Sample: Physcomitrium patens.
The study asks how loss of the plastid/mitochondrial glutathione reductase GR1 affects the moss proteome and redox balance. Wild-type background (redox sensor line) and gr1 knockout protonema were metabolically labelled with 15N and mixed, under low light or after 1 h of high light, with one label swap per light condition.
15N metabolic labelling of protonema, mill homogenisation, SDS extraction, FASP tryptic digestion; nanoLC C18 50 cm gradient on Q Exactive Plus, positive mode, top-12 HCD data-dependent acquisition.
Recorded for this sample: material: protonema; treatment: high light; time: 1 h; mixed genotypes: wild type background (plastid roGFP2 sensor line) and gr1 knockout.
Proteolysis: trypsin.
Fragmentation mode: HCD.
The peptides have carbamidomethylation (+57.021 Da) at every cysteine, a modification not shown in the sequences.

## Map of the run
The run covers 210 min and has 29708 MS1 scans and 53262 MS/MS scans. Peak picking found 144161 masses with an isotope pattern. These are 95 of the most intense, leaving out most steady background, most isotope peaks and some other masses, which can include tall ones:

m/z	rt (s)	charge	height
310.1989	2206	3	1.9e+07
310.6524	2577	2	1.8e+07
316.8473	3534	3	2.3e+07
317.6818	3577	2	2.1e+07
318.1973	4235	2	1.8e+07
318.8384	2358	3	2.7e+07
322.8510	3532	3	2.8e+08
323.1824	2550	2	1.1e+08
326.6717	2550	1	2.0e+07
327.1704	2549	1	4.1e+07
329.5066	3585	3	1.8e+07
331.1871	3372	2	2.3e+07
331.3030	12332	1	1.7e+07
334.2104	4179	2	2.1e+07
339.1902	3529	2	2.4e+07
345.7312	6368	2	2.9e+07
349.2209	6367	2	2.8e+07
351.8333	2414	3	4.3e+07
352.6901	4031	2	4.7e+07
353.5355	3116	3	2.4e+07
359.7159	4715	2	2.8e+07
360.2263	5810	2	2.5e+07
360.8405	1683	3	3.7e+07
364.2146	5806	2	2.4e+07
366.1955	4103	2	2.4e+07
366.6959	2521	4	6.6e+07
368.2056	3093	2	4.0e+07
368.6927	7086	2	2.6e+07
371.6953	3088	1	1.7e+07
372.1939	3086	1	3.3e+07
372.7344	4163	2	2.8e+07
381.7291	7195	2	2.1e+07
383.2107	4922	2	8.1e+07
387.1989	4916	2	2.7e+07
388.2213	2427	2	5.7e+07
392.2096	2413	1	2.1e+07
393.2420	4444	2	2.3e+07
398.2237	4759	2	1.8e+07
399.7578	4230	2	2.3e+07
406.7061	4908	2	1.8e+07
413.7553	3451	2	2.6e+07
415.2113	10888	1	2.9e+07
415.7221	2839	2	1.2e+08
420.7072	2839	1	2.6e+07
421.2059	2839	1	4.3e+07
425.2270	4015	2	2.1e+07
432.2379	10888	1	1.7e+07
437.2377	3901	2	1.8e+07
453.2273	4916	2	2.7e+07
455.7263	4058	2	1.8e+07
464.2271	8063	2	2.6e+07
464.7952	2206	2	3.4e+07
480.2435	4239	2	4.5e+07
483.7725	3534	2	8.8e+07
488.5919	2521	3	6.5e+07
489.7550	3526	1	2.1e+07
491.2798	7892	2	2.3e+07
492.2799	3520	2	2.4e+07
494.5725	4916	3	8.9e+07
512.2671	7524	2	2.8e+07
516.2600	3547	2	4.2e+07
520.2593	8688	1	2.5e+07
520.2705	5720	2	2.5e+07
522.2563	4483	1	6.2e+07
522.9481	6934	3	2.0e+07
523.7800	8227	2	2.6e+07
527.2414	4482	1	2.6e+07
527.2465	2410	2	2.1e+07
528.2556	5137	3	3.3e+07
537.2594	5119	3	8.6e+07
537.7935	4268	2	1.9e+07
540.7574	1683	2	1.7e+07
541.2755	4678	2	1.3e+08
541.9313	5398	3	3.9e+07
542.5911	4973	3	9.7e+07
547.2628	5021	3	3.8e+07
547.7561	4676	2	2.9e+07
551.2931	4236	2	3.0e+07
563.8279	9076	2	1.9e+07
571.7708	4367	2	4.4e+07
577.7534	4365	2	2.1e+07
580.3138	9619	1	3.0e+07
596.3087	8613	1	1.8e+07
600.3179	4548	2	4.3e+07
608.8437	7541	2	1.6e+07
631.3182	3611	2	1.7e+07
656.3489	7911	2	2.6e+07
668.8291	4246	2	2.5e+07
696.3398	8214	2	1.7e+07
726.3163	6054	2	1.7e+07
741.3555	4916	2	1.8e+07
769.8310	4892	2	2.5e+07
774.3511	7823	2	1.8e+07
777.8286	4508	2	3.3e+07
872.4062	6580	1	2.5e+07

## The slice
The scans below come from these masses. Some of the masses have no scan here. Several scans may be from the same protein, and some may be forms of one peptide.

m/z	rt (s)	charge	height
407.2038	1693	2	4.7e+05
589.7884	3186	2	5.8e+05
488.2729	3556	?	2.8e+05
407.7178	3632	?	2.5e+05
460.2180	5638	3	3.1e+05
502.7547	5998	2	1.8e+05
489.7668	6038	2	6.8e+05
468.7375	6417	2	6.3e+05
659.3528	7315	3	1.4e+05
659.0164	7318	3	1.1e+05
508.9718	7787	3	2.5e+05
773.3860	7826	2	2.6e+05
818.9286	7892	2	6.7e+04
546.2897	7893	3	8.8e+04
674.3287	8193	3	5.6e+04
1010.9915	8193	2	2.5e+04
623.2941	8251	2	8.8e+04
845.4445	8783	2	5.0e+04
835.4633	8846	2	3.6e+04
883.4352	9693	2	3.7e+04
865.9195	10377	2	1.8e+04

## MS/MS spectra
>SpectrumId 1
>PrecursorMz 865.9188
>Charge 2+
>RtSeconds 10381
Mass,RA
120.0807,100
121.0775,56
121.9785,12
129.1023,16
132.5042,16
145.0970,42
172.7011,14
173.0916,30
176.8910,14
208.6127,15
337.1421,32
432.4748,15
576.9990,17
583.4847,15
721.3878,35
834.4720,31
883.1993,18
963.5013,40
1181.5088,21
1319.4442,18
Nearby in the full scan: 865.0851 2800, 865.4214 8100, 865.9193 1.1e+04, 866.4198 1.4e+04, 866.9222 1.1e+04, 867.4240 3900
Assignment: TAFGDEFEIGEQIFK (90%)
Source protein: Cytochrome P450 (LOC112279045, A9RQU3)
Annotated peaks:
120.0807  imm(F)
129.1023  y1-H2O
145.0970  a2
173.0916  b2
721.3878  y6
834.4720  y7
963.5013  y8

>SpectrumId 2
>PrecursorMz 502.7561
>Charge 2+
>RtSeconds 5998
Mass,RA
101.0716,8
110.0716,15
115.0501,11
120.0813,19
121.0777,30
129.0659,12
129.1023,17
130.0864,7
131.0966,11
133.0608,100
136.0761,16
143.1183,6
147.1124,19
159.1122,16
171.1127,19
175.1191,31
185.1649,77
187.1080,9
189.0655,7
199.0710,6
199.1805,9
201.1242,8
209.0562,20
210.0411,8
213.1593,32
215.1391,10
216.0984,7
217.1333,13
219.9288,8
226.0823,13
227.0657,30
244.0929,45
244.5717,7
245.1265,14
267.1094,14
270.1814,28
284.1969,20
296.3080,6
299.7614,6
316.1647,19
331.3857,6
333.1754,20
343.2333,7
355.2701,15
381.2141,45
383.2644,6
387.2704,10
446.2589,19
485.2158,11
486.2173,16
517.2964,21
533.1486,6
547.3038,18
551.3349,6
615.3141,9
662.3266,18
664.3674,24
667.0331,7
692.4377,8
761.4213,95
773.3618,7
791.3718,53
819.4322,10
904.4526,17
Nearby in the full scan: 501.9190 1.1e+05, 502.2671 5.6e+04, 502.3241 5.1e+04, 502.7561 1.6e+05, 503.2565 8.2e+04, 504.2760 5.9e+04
Assignment: DQPFALGEK (99%)
Source protein: 2-hydroxyacyl-CoA lyase (LOC112279961, A9TV75)
Annotated peaks:
101.0716  imm(Q)
120.0813  imm(F)
129.1023  y1-H2O
130.0864  y1-NH3
147.1124  y1
216.0984  a2
226.0823  b2-H2O
227.0657  b2-NH3
244.0929  b2
316.1647  int PFA
333.1754  y3
381.2141  y7++
446.2589  y4
517.2964  y5
615.3141  int PFALGE
664.3674  y6
761.4213  y7
Probable second peptide in the scan: VLEDMQLR [z=2] - y1 175.1191, b2 213.1593, y4 547.3038, y5 662.3266, y6 791.3718, y7 904.4526

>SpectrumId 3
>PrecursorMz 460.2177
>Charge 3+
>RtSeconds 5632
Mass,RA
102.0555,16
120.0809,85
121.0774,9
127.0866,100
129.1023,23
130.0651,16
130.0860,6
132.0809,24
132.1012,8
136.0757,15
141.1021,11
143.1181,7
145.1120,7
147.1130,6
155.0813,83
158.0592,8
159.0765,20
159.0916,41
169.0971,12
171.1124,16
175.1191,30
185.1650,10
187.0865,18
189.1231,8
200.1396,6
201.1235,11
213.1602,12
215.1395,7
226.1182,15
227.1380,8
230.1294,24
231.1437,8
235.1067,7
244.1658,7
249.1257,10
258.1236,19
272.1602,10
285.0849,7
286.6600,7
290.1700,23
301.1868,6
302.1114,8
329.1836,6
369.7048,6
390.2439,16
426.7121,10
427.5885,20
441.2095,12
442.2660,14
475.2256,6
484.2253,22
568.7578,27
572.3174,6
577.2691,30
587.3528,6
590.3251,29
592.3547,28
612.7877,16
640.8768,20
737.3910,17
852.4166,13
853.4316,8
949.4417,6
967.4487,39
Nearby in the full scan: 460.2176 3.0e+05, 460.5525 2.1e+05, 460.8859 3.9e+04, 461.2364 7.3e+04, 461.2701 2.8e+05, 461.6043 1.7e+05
Assignment: GPAWDDFEASKR (99%)
Source protein: L-ascorbate oxidase (LOC112293700, A0A2K1J6I1)
Annotated peaks:
102.0555  imm(E)
120.0809  imm(F)
127.0866  a2
141.1021  int PA-CO
155.0813  b2
159.0765  int AS
159.0916  imm(W)
169.0971  int PA
175.1191  y1
226.1182  b3
230.1294  int AW-CO
231.1437  y4++
258.1236  int AW
286.6600  y5-H2O++
302.1114  int WD
390.2439  y3
426.7121  y7++
441.2095  y11+++
475.2256  y8-H2O++
484.2253  y8++
568.7578  y9-NH3++
572.3174  y5-H2O
577.2691  y9++
590.3251  y5
612.7877  y10++
737.3910  y6
852.4166  y7
949.4417  y8-H2O
967.4487  y8

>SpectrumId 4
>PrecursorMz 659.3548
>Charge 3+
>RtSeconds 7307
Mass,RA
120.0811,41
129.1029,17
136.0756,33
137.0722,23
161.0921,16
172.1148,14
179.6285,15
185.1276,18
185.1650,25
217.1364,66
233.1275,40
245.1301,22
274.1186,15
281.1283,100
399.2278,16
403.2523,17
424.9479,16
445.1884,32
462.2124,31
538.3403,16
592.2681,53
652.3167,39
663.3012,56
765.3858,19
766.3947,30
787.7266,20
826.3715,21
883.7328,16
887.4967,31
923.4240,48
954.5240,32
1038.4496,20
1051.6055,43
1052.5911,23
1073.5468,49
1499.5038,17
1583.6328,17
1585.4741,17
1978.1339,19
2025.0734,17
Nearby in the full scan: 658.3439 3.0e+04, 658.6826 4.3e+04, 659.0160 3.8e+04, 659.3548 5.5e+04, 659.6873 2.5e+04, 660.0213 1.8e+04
Assignment: KPAVINVTIDPYAGSESGR selected as M+2 (90%)
Source protein: 2-hydroxyacyl-CoA lyase (LOC112279961, A9TV75)
Annotated peaks:
136.0756  imm(Y)
403.2523  b8-H2O++
462.2124  y9++
592.2681  y6
663.3012  y7
826.3715  y8
923.4240  y9
1038.4496  y10
1051.6055  b10

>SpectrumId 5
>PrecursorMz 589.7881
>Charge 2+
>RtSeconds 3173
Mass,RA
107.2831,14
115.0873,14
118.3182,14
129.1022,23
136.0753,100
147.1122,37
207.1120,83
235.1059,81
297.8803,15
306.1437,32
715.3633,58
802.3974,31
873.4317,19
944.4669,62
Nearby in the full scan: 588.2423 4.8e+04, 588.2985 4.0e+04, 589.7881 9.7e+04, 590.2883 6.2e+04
Assignment: YAAASPVDQEK (99%)
Source protein: glutathione transferase (GSTF9, A9SIY1)
Annotated peaks:
129.1022  y1-H2O
136.0753  imm(Y)
147.1122  y1
207.1120  a2
235.1059  b2
306.1437  b3
715.3633  y6
802.3974  y7
873.4317  y8
944.4669  y9

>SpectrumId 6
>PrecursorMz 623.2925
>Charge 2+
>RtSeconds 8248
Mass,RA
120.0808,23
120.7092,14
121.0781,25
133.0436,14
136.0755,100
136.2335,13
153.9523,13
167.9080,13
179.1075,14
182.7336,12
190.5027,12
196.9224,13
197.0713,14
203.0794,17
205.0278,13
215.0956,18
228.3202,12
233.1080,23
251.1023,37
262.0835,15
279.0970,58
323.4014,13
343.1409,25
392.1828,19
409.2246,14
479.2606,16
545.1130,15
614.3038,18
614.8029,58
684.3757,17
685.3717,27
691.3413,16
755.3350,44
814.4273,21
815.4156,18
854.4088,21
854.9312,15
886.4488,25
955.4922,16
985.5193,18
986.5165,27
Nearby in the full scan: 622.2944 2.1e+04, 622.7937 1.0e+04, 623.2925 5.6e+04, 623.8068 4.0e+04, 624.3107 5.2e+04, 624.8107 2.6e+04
Assignment: YDLVM[+15.9949]EAFGGK (90%)
Source protein: 2-hydroxyacyl-CoA lyase (LOC112279961, A9TV75)
Annotated peaks:
120.0808  imm(F)
136.0755  imm(Y)
251.1023  a2
279.0970  b2
392.1828  b3
479.2606  y5
691.3413  y7-CH4SO
755.3350  y7
854.4088  y8

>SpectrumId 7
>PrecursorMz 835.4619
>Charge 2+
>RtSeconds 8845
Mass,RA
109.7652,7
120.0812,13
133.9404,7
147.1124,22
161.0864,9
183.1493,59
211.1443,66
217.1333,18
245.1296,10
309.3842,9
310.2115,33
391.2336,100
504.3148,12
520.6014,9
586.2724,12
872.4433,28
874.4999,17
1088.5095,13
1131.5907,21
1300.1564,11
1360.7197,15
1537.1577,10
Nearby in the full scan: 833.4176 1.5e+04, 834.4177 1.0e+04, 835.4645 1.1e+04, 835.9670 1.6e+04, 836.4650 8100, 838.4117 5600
Assignment: PIVTQEQGLEAIPFK (99%)
Source protein: L-ascorbate oxidase (LOC112293700, A0A2K1J6I1)
Annotated peaks:
120.0812  imm(F)
147.1124  y1
183.1493  a2
211.1443  b2
217.1333  int PF-CO
245.1296  int PF
310.2115  b3
391.2336  y3
504.3148  y4
874.4999  y8
1131.5907  y10
1360.7197  y12

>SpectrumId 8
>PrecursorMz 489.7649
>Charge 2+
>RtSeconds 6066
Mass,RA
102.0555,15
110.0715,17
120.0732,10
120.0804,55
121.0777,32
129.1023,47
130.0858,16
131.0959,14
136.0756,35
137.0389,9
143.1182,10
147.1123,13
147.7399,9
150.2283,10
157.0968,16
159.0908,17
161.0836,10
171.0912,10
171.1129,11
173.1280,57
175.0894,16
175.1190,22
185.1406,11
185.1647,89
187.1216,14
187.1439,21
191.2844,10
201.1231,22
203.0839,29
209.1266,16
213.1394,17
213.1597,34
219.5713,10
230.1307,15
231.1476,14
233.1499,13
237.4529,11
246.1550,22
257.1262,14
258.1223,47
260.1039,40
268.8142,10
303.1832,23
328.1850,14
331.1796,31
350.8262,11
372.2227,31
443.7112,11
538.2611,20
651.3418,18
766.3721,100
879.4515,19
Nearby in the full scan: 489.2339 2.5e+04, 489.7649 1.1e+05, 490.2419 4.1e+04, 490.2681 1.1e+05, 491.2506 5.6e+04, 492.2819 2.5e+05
Assignment: VLDIYEAR (99%)
Source protein: glutathione transferase (GSTF9, A9SIY1)
Annotated peaks:
102.0555  imm(E)
136.0756  imm(Y)
175.1190  y1
185.1647  a2
213.1597  b2
246.1550  y2
328.1850  b3
538.2611  y4
651.3418  y5
766.3721  y6
879.4515  y7

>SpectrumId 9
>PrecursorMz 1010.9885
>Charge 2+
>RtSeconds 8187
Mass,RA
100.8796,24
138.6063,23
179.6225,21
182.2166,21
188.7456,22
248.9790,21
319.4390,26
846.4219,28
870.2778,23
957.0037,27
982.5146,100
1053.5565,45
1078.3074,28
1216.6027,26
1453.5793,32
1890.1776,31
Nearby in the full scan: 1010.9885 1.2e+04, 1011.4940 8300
Assignment: MPADYNIYAPPPVTETNK (60%)
Source protein: L-ascorbate oxidase (LOC112293700, A0A2K1J6I1), if the peptide is right
Annotated peaks:
982.5146  y9
1053.5565  y10
1216.6027  y11

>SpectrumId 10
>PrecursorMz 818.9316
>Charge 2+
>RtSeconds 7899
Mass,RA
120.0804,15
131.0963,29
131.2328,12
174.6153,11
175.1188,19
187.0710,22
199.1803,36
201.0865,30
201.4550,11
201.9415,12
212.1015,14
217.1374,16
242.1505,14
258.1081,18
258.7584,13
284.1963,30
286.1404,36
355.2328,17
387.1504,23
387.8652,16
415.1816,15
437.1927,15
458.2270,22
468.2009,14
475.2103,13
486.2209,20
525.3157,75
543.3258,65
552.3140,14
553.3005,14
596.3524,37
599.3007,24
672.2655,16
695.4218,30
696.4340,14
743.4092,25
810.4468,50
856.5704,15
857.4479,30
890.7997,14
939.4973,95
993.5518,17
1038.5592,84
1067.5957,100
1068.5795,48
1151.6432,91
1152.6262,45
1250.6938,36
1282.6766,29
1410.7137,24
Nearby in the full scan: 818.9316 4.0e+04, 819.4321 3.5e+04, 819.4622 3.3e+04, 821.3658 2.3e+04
Assignment: AEGEVIVEDVAPGPVR (99%)
Source protein: Coatomer subunit delta (LOC112286000, A0A7I4ELF0)
Annotated peaks:
175.1188  y1
187.0710  int EG
201.0865  b2
258.1081  b3
286.1404  int GEV
387.1504  b4
415.1816  int EGEV
458.2270  a5
486.2209  b5
525.3157  y5
596.3524  y6
599.3007  b6
695.4218  y7
810.4468  y8
939.4973  y9
1038.5592  y10
1151.6432  y11
1250.6938  y12

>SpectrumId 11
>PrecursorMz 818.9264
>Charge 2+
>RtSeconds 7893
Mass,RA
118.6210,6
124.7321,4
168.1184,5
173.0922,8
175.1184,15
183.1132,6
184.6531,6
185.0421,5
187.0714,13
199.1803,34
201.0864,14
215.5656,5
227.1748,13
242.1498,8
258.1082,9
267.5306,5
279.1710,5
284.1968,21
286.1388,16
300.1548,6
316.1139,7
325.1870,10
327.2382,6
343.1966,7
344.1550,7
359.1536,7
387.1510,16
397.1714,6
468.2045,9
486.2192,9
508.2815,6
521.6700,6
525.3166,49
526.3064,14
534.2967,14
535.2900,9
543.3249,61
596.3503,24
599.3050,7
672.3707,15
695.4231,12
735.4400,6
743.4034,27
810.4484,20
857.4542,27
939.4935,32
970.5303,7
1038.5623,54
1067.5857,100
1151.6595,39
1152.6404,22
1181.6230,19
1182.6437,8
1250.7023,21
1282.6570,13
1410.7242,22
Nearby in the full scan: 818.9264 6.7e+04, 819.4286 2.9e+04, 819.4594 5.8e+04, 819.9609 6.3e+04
Same precursor as scan 10 and at about the same time. The peaks in common include scan 10's y5, y6, y7, y8, y9, y10, y11 and y12.
Assignment: AEGEVIVEDVAPGPVR (90%)
Source protein: Coatomer subunit delta (LOC112286000, A0A7I4ELF0)
Annotated peaks:
173.0922  a2
175.1184  y1
201.0864  b2
258.1082  b3
286.1388  int GEV
316.1139  int EGE
325.1870  int VAPG
359.1536  a4
387.1510  b4
468.2045  b5-H2O
486.2192  b5
508.2815  y5-NH3
525.3166  y5
596.3503  y6
599.3050  b6
695.4231  y7
810.4484  y8
939.4935  y9
1038.5623  y10
1151.6595  y11
1250.7023  y12

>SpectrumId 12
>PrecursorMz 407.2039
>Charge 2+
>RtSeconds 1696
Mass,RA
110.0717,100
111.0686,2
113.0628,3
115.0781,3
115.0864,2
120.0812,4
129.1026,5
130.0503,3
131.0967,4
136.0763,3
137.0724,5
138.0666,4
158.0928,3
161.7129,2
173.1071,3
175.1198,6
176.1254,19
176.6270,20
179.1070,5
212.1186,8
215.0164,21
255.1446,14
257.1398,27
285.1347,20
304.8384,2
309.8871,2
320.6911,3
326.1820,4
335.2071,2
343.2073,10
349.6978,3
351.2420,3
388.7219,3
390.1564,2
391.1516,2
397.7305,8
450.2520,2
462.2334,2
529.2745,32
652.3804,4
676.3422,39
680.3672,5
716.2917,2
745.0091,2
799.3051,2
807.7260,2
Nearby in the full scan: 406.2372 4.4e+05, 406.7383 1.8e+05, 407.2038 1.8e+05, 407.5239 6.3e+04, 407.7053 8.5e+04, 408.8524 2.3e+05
Assignment: HFGEAPR (90%)
Source protein: 2-hydroxyacyl-CoA lyase (LOC112279961, A9TV75)
Annotated peaks:
110.0717  imm(H)
120.0812  imm(F)
158.0928  y1-NH3
175.1198  y1
255.1446  y2-NH3
257.1398  a2
285.1347  b2
326.1820  y3-NH3
343.2073  y3
529.2745  y5
676.3422  y6

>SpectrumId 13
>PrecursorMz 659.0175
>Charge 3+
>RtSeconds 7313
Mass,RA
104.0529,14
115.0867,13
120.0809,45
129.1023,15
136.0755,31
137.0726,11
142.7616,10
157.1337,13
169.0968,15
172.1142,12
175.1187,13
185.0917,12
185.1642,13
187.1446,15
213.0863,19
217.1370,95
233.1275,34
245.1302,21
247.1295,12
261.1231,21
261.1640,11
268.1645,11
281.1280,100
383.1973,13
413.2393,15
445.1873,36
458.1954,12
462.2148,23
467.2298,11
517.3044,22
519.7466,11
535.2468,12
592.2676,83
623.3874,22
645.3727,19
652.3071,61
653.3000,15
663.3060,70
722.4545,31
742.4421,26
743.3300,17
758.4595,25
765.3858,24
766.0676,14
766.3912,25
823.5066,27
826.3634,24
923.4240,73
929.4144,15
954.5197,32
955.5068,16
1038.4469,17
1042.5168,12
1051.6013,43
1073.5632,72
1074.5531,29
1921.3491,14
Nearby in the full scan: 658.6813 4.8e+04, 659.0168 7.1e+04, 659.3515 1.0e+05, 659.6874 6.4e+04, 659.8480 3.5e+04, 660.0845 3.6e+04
Assignment: KPAVINVTIDPYAGSESGR selected as M+1 (99%)
Source protein: 2-hydroxyacyl-CoA lyase (LOC112279961, A9TV75)
Annotated peaks:
136.0755  imm(Y)
175.1187  y1
268.1645  int PAV
462.2148  y9++
517.3044  b10-H2O++
535.2468  y5
592.2676  y6
623.3874  b6
663.3060  y7
722.4545  b7
823.5066  b8
826.3634  y8
923.4240  y9
1038.4469  y10

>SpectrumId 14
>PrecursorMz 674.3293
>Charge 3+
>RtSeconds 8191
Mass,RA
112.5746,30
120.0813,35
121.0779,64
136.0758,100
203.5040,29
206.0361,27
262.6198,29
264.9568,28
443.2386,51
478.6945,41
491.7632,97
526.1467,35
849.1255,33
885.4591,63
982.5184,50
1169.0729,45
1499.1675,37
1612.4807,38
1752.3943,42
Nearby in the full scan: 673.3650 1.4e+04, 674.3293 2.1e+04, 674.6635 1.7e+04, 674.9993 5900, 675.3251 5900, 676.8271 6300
Assignment: MPADYNIYAPPPVTETNK (60%)
Source protein: L-ascorbate oxidase (LOC112293700, A0A2K1J6I1), if the peptide is right
Annotated peaks:
136.0758  imm(Y)
443.2386  y8++
491.7632  y9++
885.4591  y8
982.5184  y9

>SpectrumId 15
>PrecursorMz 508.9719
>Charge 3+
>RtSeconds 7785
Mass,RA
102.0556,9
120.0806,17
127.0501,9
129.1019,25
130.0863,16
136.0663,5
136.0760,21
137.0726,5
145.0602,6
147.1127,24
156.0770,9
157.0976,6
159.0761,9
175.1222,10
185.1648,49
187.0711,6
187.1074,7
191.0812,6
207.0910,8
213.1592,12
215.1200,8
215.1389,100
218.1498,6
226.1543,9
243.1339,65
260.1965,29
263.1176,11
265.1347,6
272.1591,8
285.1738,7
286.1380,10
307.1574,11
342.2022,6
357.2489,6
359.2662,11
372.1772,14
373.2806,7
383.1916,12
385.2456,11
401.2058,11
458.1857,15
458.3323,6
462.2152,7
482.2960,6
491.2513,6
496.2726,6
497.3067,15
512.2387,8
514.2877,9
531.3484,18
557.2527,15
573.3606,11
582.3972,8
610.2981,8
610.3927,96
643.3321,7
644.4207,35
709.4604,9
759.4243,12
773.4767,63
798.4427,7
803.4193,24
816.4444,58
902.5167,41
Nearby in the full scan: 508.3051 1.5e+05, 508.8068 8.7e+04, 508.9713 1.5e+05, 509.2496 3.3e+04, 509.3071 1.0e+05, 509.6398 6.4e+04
Assignment: KPTLGLVGDADVVIK (99%)
Source protein: 2-hydroxyacyl-CoA lyase (LOC112279961, A9TV75)
Annotated peaks:
129.1019  y1-H2O
130.0863  y1-NH3
147.1127  y1
226.1543  b2
260.1965  y2
272.1591  int TLG
286.1380  int ADV
359.2662  y3
385.2456  int TLGL
458.3323  y4
482.2960  int PTLGL
497.3067  b5
573.3606  y5
582.3972  a6
610.3927  b6
709.4604  b7
759.4243  y7
798.4427  y8-H2O
816.4444  y8
Probable second peptide in the scan: IEEISALIK [z=2] - b2 243.1339, b3 372.1772, y3 373.2806, y5 531.3484, b6 643.3321, y7 773.4767, y8 902.5167

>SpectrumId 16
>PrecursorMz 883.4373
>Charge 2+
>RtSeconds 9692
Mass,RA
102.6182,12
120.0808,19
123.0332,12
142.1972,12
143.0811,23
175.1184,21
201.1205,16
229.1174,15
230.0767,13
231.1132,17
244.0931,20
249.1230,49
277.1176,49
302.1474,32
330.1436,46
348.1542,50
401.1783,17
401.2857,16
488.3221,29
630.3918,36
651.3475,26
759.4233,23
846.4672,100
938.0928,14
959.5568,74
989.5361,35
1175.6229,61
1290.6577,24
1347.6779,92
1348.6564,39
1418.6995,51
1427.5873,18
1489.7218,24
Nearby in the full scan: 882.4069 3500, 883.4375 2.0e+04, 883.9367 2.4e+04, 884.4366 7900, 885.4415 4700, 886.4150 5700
Assignment: EFAAGDSEISEAASLLR (99%)
Source protein: 2-hydroxyacyl-CoA lyase (LOC112279961, A9TV75)
Annotated peaks:
120.0808  imm(F)
143.0811  int AA
175.1184  y1
244.0931  int AGD
249.1230  a2
277.1176  b2
330.1436  b3-H2O
348.1542  b3
401.1783  b4-H2O
401.2857  y3
488.3221  y4
630.3918  y6
759.4233  y7
846.4672  y8
959.5568  y9
1175.6229  y11
1290.6577  y12
1347.6779  y13
1418.6995  y14
1489.7218  y15

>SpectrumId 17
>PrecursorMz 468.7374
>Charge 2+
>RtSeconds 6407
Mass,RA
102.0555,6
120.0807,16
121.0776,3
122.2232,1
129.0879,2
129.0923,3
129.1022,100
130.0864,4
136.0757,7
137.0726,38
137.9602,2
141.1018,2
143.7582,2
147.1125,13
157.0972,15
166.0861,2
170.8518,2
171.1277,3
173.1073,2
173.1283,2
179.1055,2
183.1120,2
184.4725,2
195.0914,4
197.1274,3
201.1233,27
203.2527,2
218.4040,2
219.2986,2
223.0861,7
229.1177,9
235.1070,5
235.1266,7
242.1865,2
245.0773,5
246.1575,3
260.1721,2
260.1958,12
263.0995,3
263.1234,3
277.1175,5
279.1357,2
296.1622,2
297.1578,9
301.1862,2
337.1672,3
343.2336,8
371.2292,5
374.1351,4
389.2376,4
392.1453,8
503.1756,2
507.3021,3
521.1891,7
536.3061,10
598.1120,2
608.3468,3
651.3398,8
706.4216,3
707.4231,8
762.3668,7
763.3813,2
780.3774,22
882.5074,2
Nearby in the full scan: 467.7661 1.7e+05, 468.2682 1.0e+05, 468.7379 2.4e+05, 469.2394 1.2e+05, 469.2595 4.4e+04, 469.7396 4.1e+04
Assignment: GVEDFELK (99%)
Source protein: glutathione transferase (GSTF9, A9SIY1)
Annotated peaks:
102.0555  imm(E)
120.0807  imm(F)
129.1022  a2
130.0864  y1-NH3
147.1125  y1
157.0972  b2
201.1233  int VE-CO
229.1177  int VE
235.1070  int DF-CO
242.1865  y2-H2O
245.0773  int ED
260.1958  y2
263.0995  int DF
277.1175  int FE
371.2292  y3-H2O
374.1351  int EDF-H2O
389.2376  y3
392.1453  int EDF
521.1891  int EDFE
536.3061  y4
651.3398  y5
762.3668  y6-H2O
780.3774  y6

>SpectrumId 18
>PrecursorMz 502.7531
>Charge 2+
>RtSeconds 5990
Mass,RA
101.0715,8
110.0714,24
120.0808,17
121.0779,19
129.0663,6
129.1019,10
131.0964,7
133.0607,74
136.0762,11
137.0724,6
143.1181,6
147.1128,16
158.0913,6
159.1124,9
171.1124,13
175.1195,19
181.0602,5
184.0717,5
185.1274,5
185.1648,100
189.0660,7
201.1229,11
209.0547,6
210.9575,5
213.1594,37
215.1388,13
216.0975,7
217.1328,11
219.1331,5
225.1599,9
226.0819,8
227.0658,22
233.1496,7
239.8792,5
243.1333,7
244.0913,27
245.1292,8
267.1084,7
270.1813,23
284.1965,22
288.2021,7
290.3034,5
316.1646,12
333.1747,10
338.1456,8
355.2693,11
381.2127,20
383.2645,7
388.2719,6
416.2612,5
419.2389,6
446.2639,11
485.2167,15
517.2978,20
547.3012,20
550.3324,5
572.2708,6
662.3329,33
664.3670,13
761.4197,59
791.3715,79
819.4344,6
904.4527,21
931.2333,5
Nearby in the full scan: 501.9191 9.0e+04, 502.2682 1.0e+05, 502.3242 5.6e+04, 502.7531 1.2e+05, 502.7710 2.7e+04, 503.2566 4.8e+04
The same precursor as scan 2 and at about the same time. Shared peaks include that scan's b2, y1, y3, y4, y5, y6, y7 and y7++.
Assignment: DQPFALGEK (90%)
Source protein: 2-hydroxyacyl-CoA lyase (LOC112279961, A9TV75)
Annotated peaks:
101.0715  imm(Q)
120.0808  imm(F)
129.1019  y1-H2O
147.1128  y1
216.0975  a2
226.0819  b2-H2O
227.0658  b2-NH3
244.0913  b2
316.1646  int PFA
333.1747  y3
381.2127  y7++
446.2639  y4
517.2978  y5
664.3670  y6
761.4197  y7
Probable second peptide in the scan: VLEDMQLR [z=2] - y1 175.1195, b2 213.1594, y2 288.2021, y3 416.2612, y4 547.3012, y5 662.3329, y6 791.3715, y7 904.4527

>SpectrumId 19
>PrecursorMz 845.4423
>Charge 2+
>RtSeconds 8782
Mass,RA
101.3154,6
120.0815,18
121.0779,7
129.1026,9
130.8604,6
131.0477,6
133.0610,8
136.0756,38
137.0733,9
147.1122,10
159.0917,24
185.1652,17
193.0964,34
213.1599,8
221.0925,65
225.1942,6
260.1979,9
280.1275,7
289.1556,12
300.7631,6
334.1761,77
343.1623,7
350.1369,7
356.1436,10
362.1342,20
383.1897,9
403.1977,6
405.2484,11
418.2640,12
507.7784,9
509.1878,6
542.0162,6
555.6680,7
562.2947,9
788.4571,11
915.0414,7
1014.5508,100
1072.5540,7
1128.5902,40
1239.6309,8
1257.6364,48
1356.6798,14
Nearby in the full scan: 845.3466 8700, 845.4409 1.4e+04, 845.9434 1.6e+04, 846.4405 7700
Assignment: GYLVENPEELQSALK (99%)
Source protein: 2-hydroxyacyl-CoA lyase (LOC112279961, A9TV75)
Annotated peaks:
129.1026  y1-H2O
136.0756  imm(Y)
147.1122  y1
185.1652  int LV-CO
193.0964  a2
213.1599  int LV
221.0925  b2
260.1979  y2
334.1761  b3
343.1623  int VEN
356.1436  int PEE
418.2640  y4
507.7784  y9++
562.2947  b5
788.4571  y7
1014.5508  y9
1128.5902  y10
1239.6309  y11-H2O
1257.6364  y11

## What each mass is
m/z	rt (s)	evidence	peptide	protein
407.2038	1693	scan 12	HFGEAPR	2-hydroxyacyl-CoA lyase (A9TV75)
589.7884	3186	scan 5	YAAASPVDQEK	GSTF9
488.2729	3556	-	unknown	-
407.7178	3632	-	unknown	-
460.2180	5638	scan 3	GPAWDDFEASKR	L-ascorbate oxidase (A0A2K1J6I1)
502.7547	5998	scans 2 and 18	DQPFALGEK	2-hydroxyacyl-CoA lyase (A9TV75)
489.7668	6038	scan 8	VLDIYEAR	GSTF9
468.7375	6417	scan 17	GVEDFELK	GSTF9
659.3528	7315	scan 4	KPAVINVTIDPYAGSESGR selected as M+2	2-hydroxyacyl-CoA lyase (A9TV75)
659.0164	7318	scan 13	KPAVINVTIDPYAGSESGR selected as M+1	2-hydroxyacyl-CoA lyase (A9TV75)
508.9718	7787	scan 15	KPTLGLVGDADVVIK	2-hydroxyacyl-CoA lyase (A9TV75)
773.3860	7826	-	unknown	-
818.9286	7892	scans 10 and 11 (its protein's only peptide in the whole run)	AEGEVIVEDVAPGPVR	Coatomer subunit delta (A0A7I4ELF0) (rests on one peptide)
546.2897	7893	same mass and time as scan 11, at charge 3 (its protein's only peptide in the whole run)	AEGEVIVEDVAPGPVR	Coatomer subunit delta (A0A7I4ELF0) (rests on one peptide)
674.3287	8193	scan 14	MPADYNIYAPPPVTETNK (uncertain)	L-ascorbate oxidase (A0A2K1J6I1), if the peptide is right
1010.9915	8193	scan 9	MPADYNIYAPPPVTETNK (uncertain)	L-ascorbate oxidase (A0A2K1J6I1), if the peptide is right
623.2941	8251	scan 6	YDLVM[+15.9949]EAFGGK	2-hydroxyacyl-CoA lyase (A9TV75)
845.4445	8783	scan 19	GYLVENPEELQSALK	2-hydroxyacyl-CoA lyase (A9TV75)
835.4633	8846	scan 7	PIVTQEQGLEAIPFK	L-ascorbate oxidase (A0A2K1J6I1)
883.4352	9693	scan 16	EFAAGDSEISEAASLLR	2-hydroxyacyl-CoA lyase (A9TV75)
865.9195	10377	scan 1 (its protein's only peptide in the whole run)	TAFGDEFEIGEQIFK	Cytochrome P450 (A9RQU3) (rests on one peptide)

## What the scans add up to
- Scans 2, 4, 6, 12, 13, 15, 16, 18 and 19: 7 peptides of 2-hydroxyacyl-CoA lyase (LOC112279961, A9TV75). These scans cover residues 204-220, 297-303, 324-338, 346-354, 523-548 and 555-573 of its 578 residues.
- Scans 3 and 7: 2 peptides of L-ascorbate oxidase (LOC112293700, A0A2K1J6I1). These scans cover residues 181-195 and 345-356 of its 588 residues. Scans 9 and 14 may belong here too.
- Scans 5, 8 and 17: 3 peptides of glutathione transferase (GSTF9, A9SIY1). These scans cover residues 28-35, 121-131 and 142-149 of its 212 residues.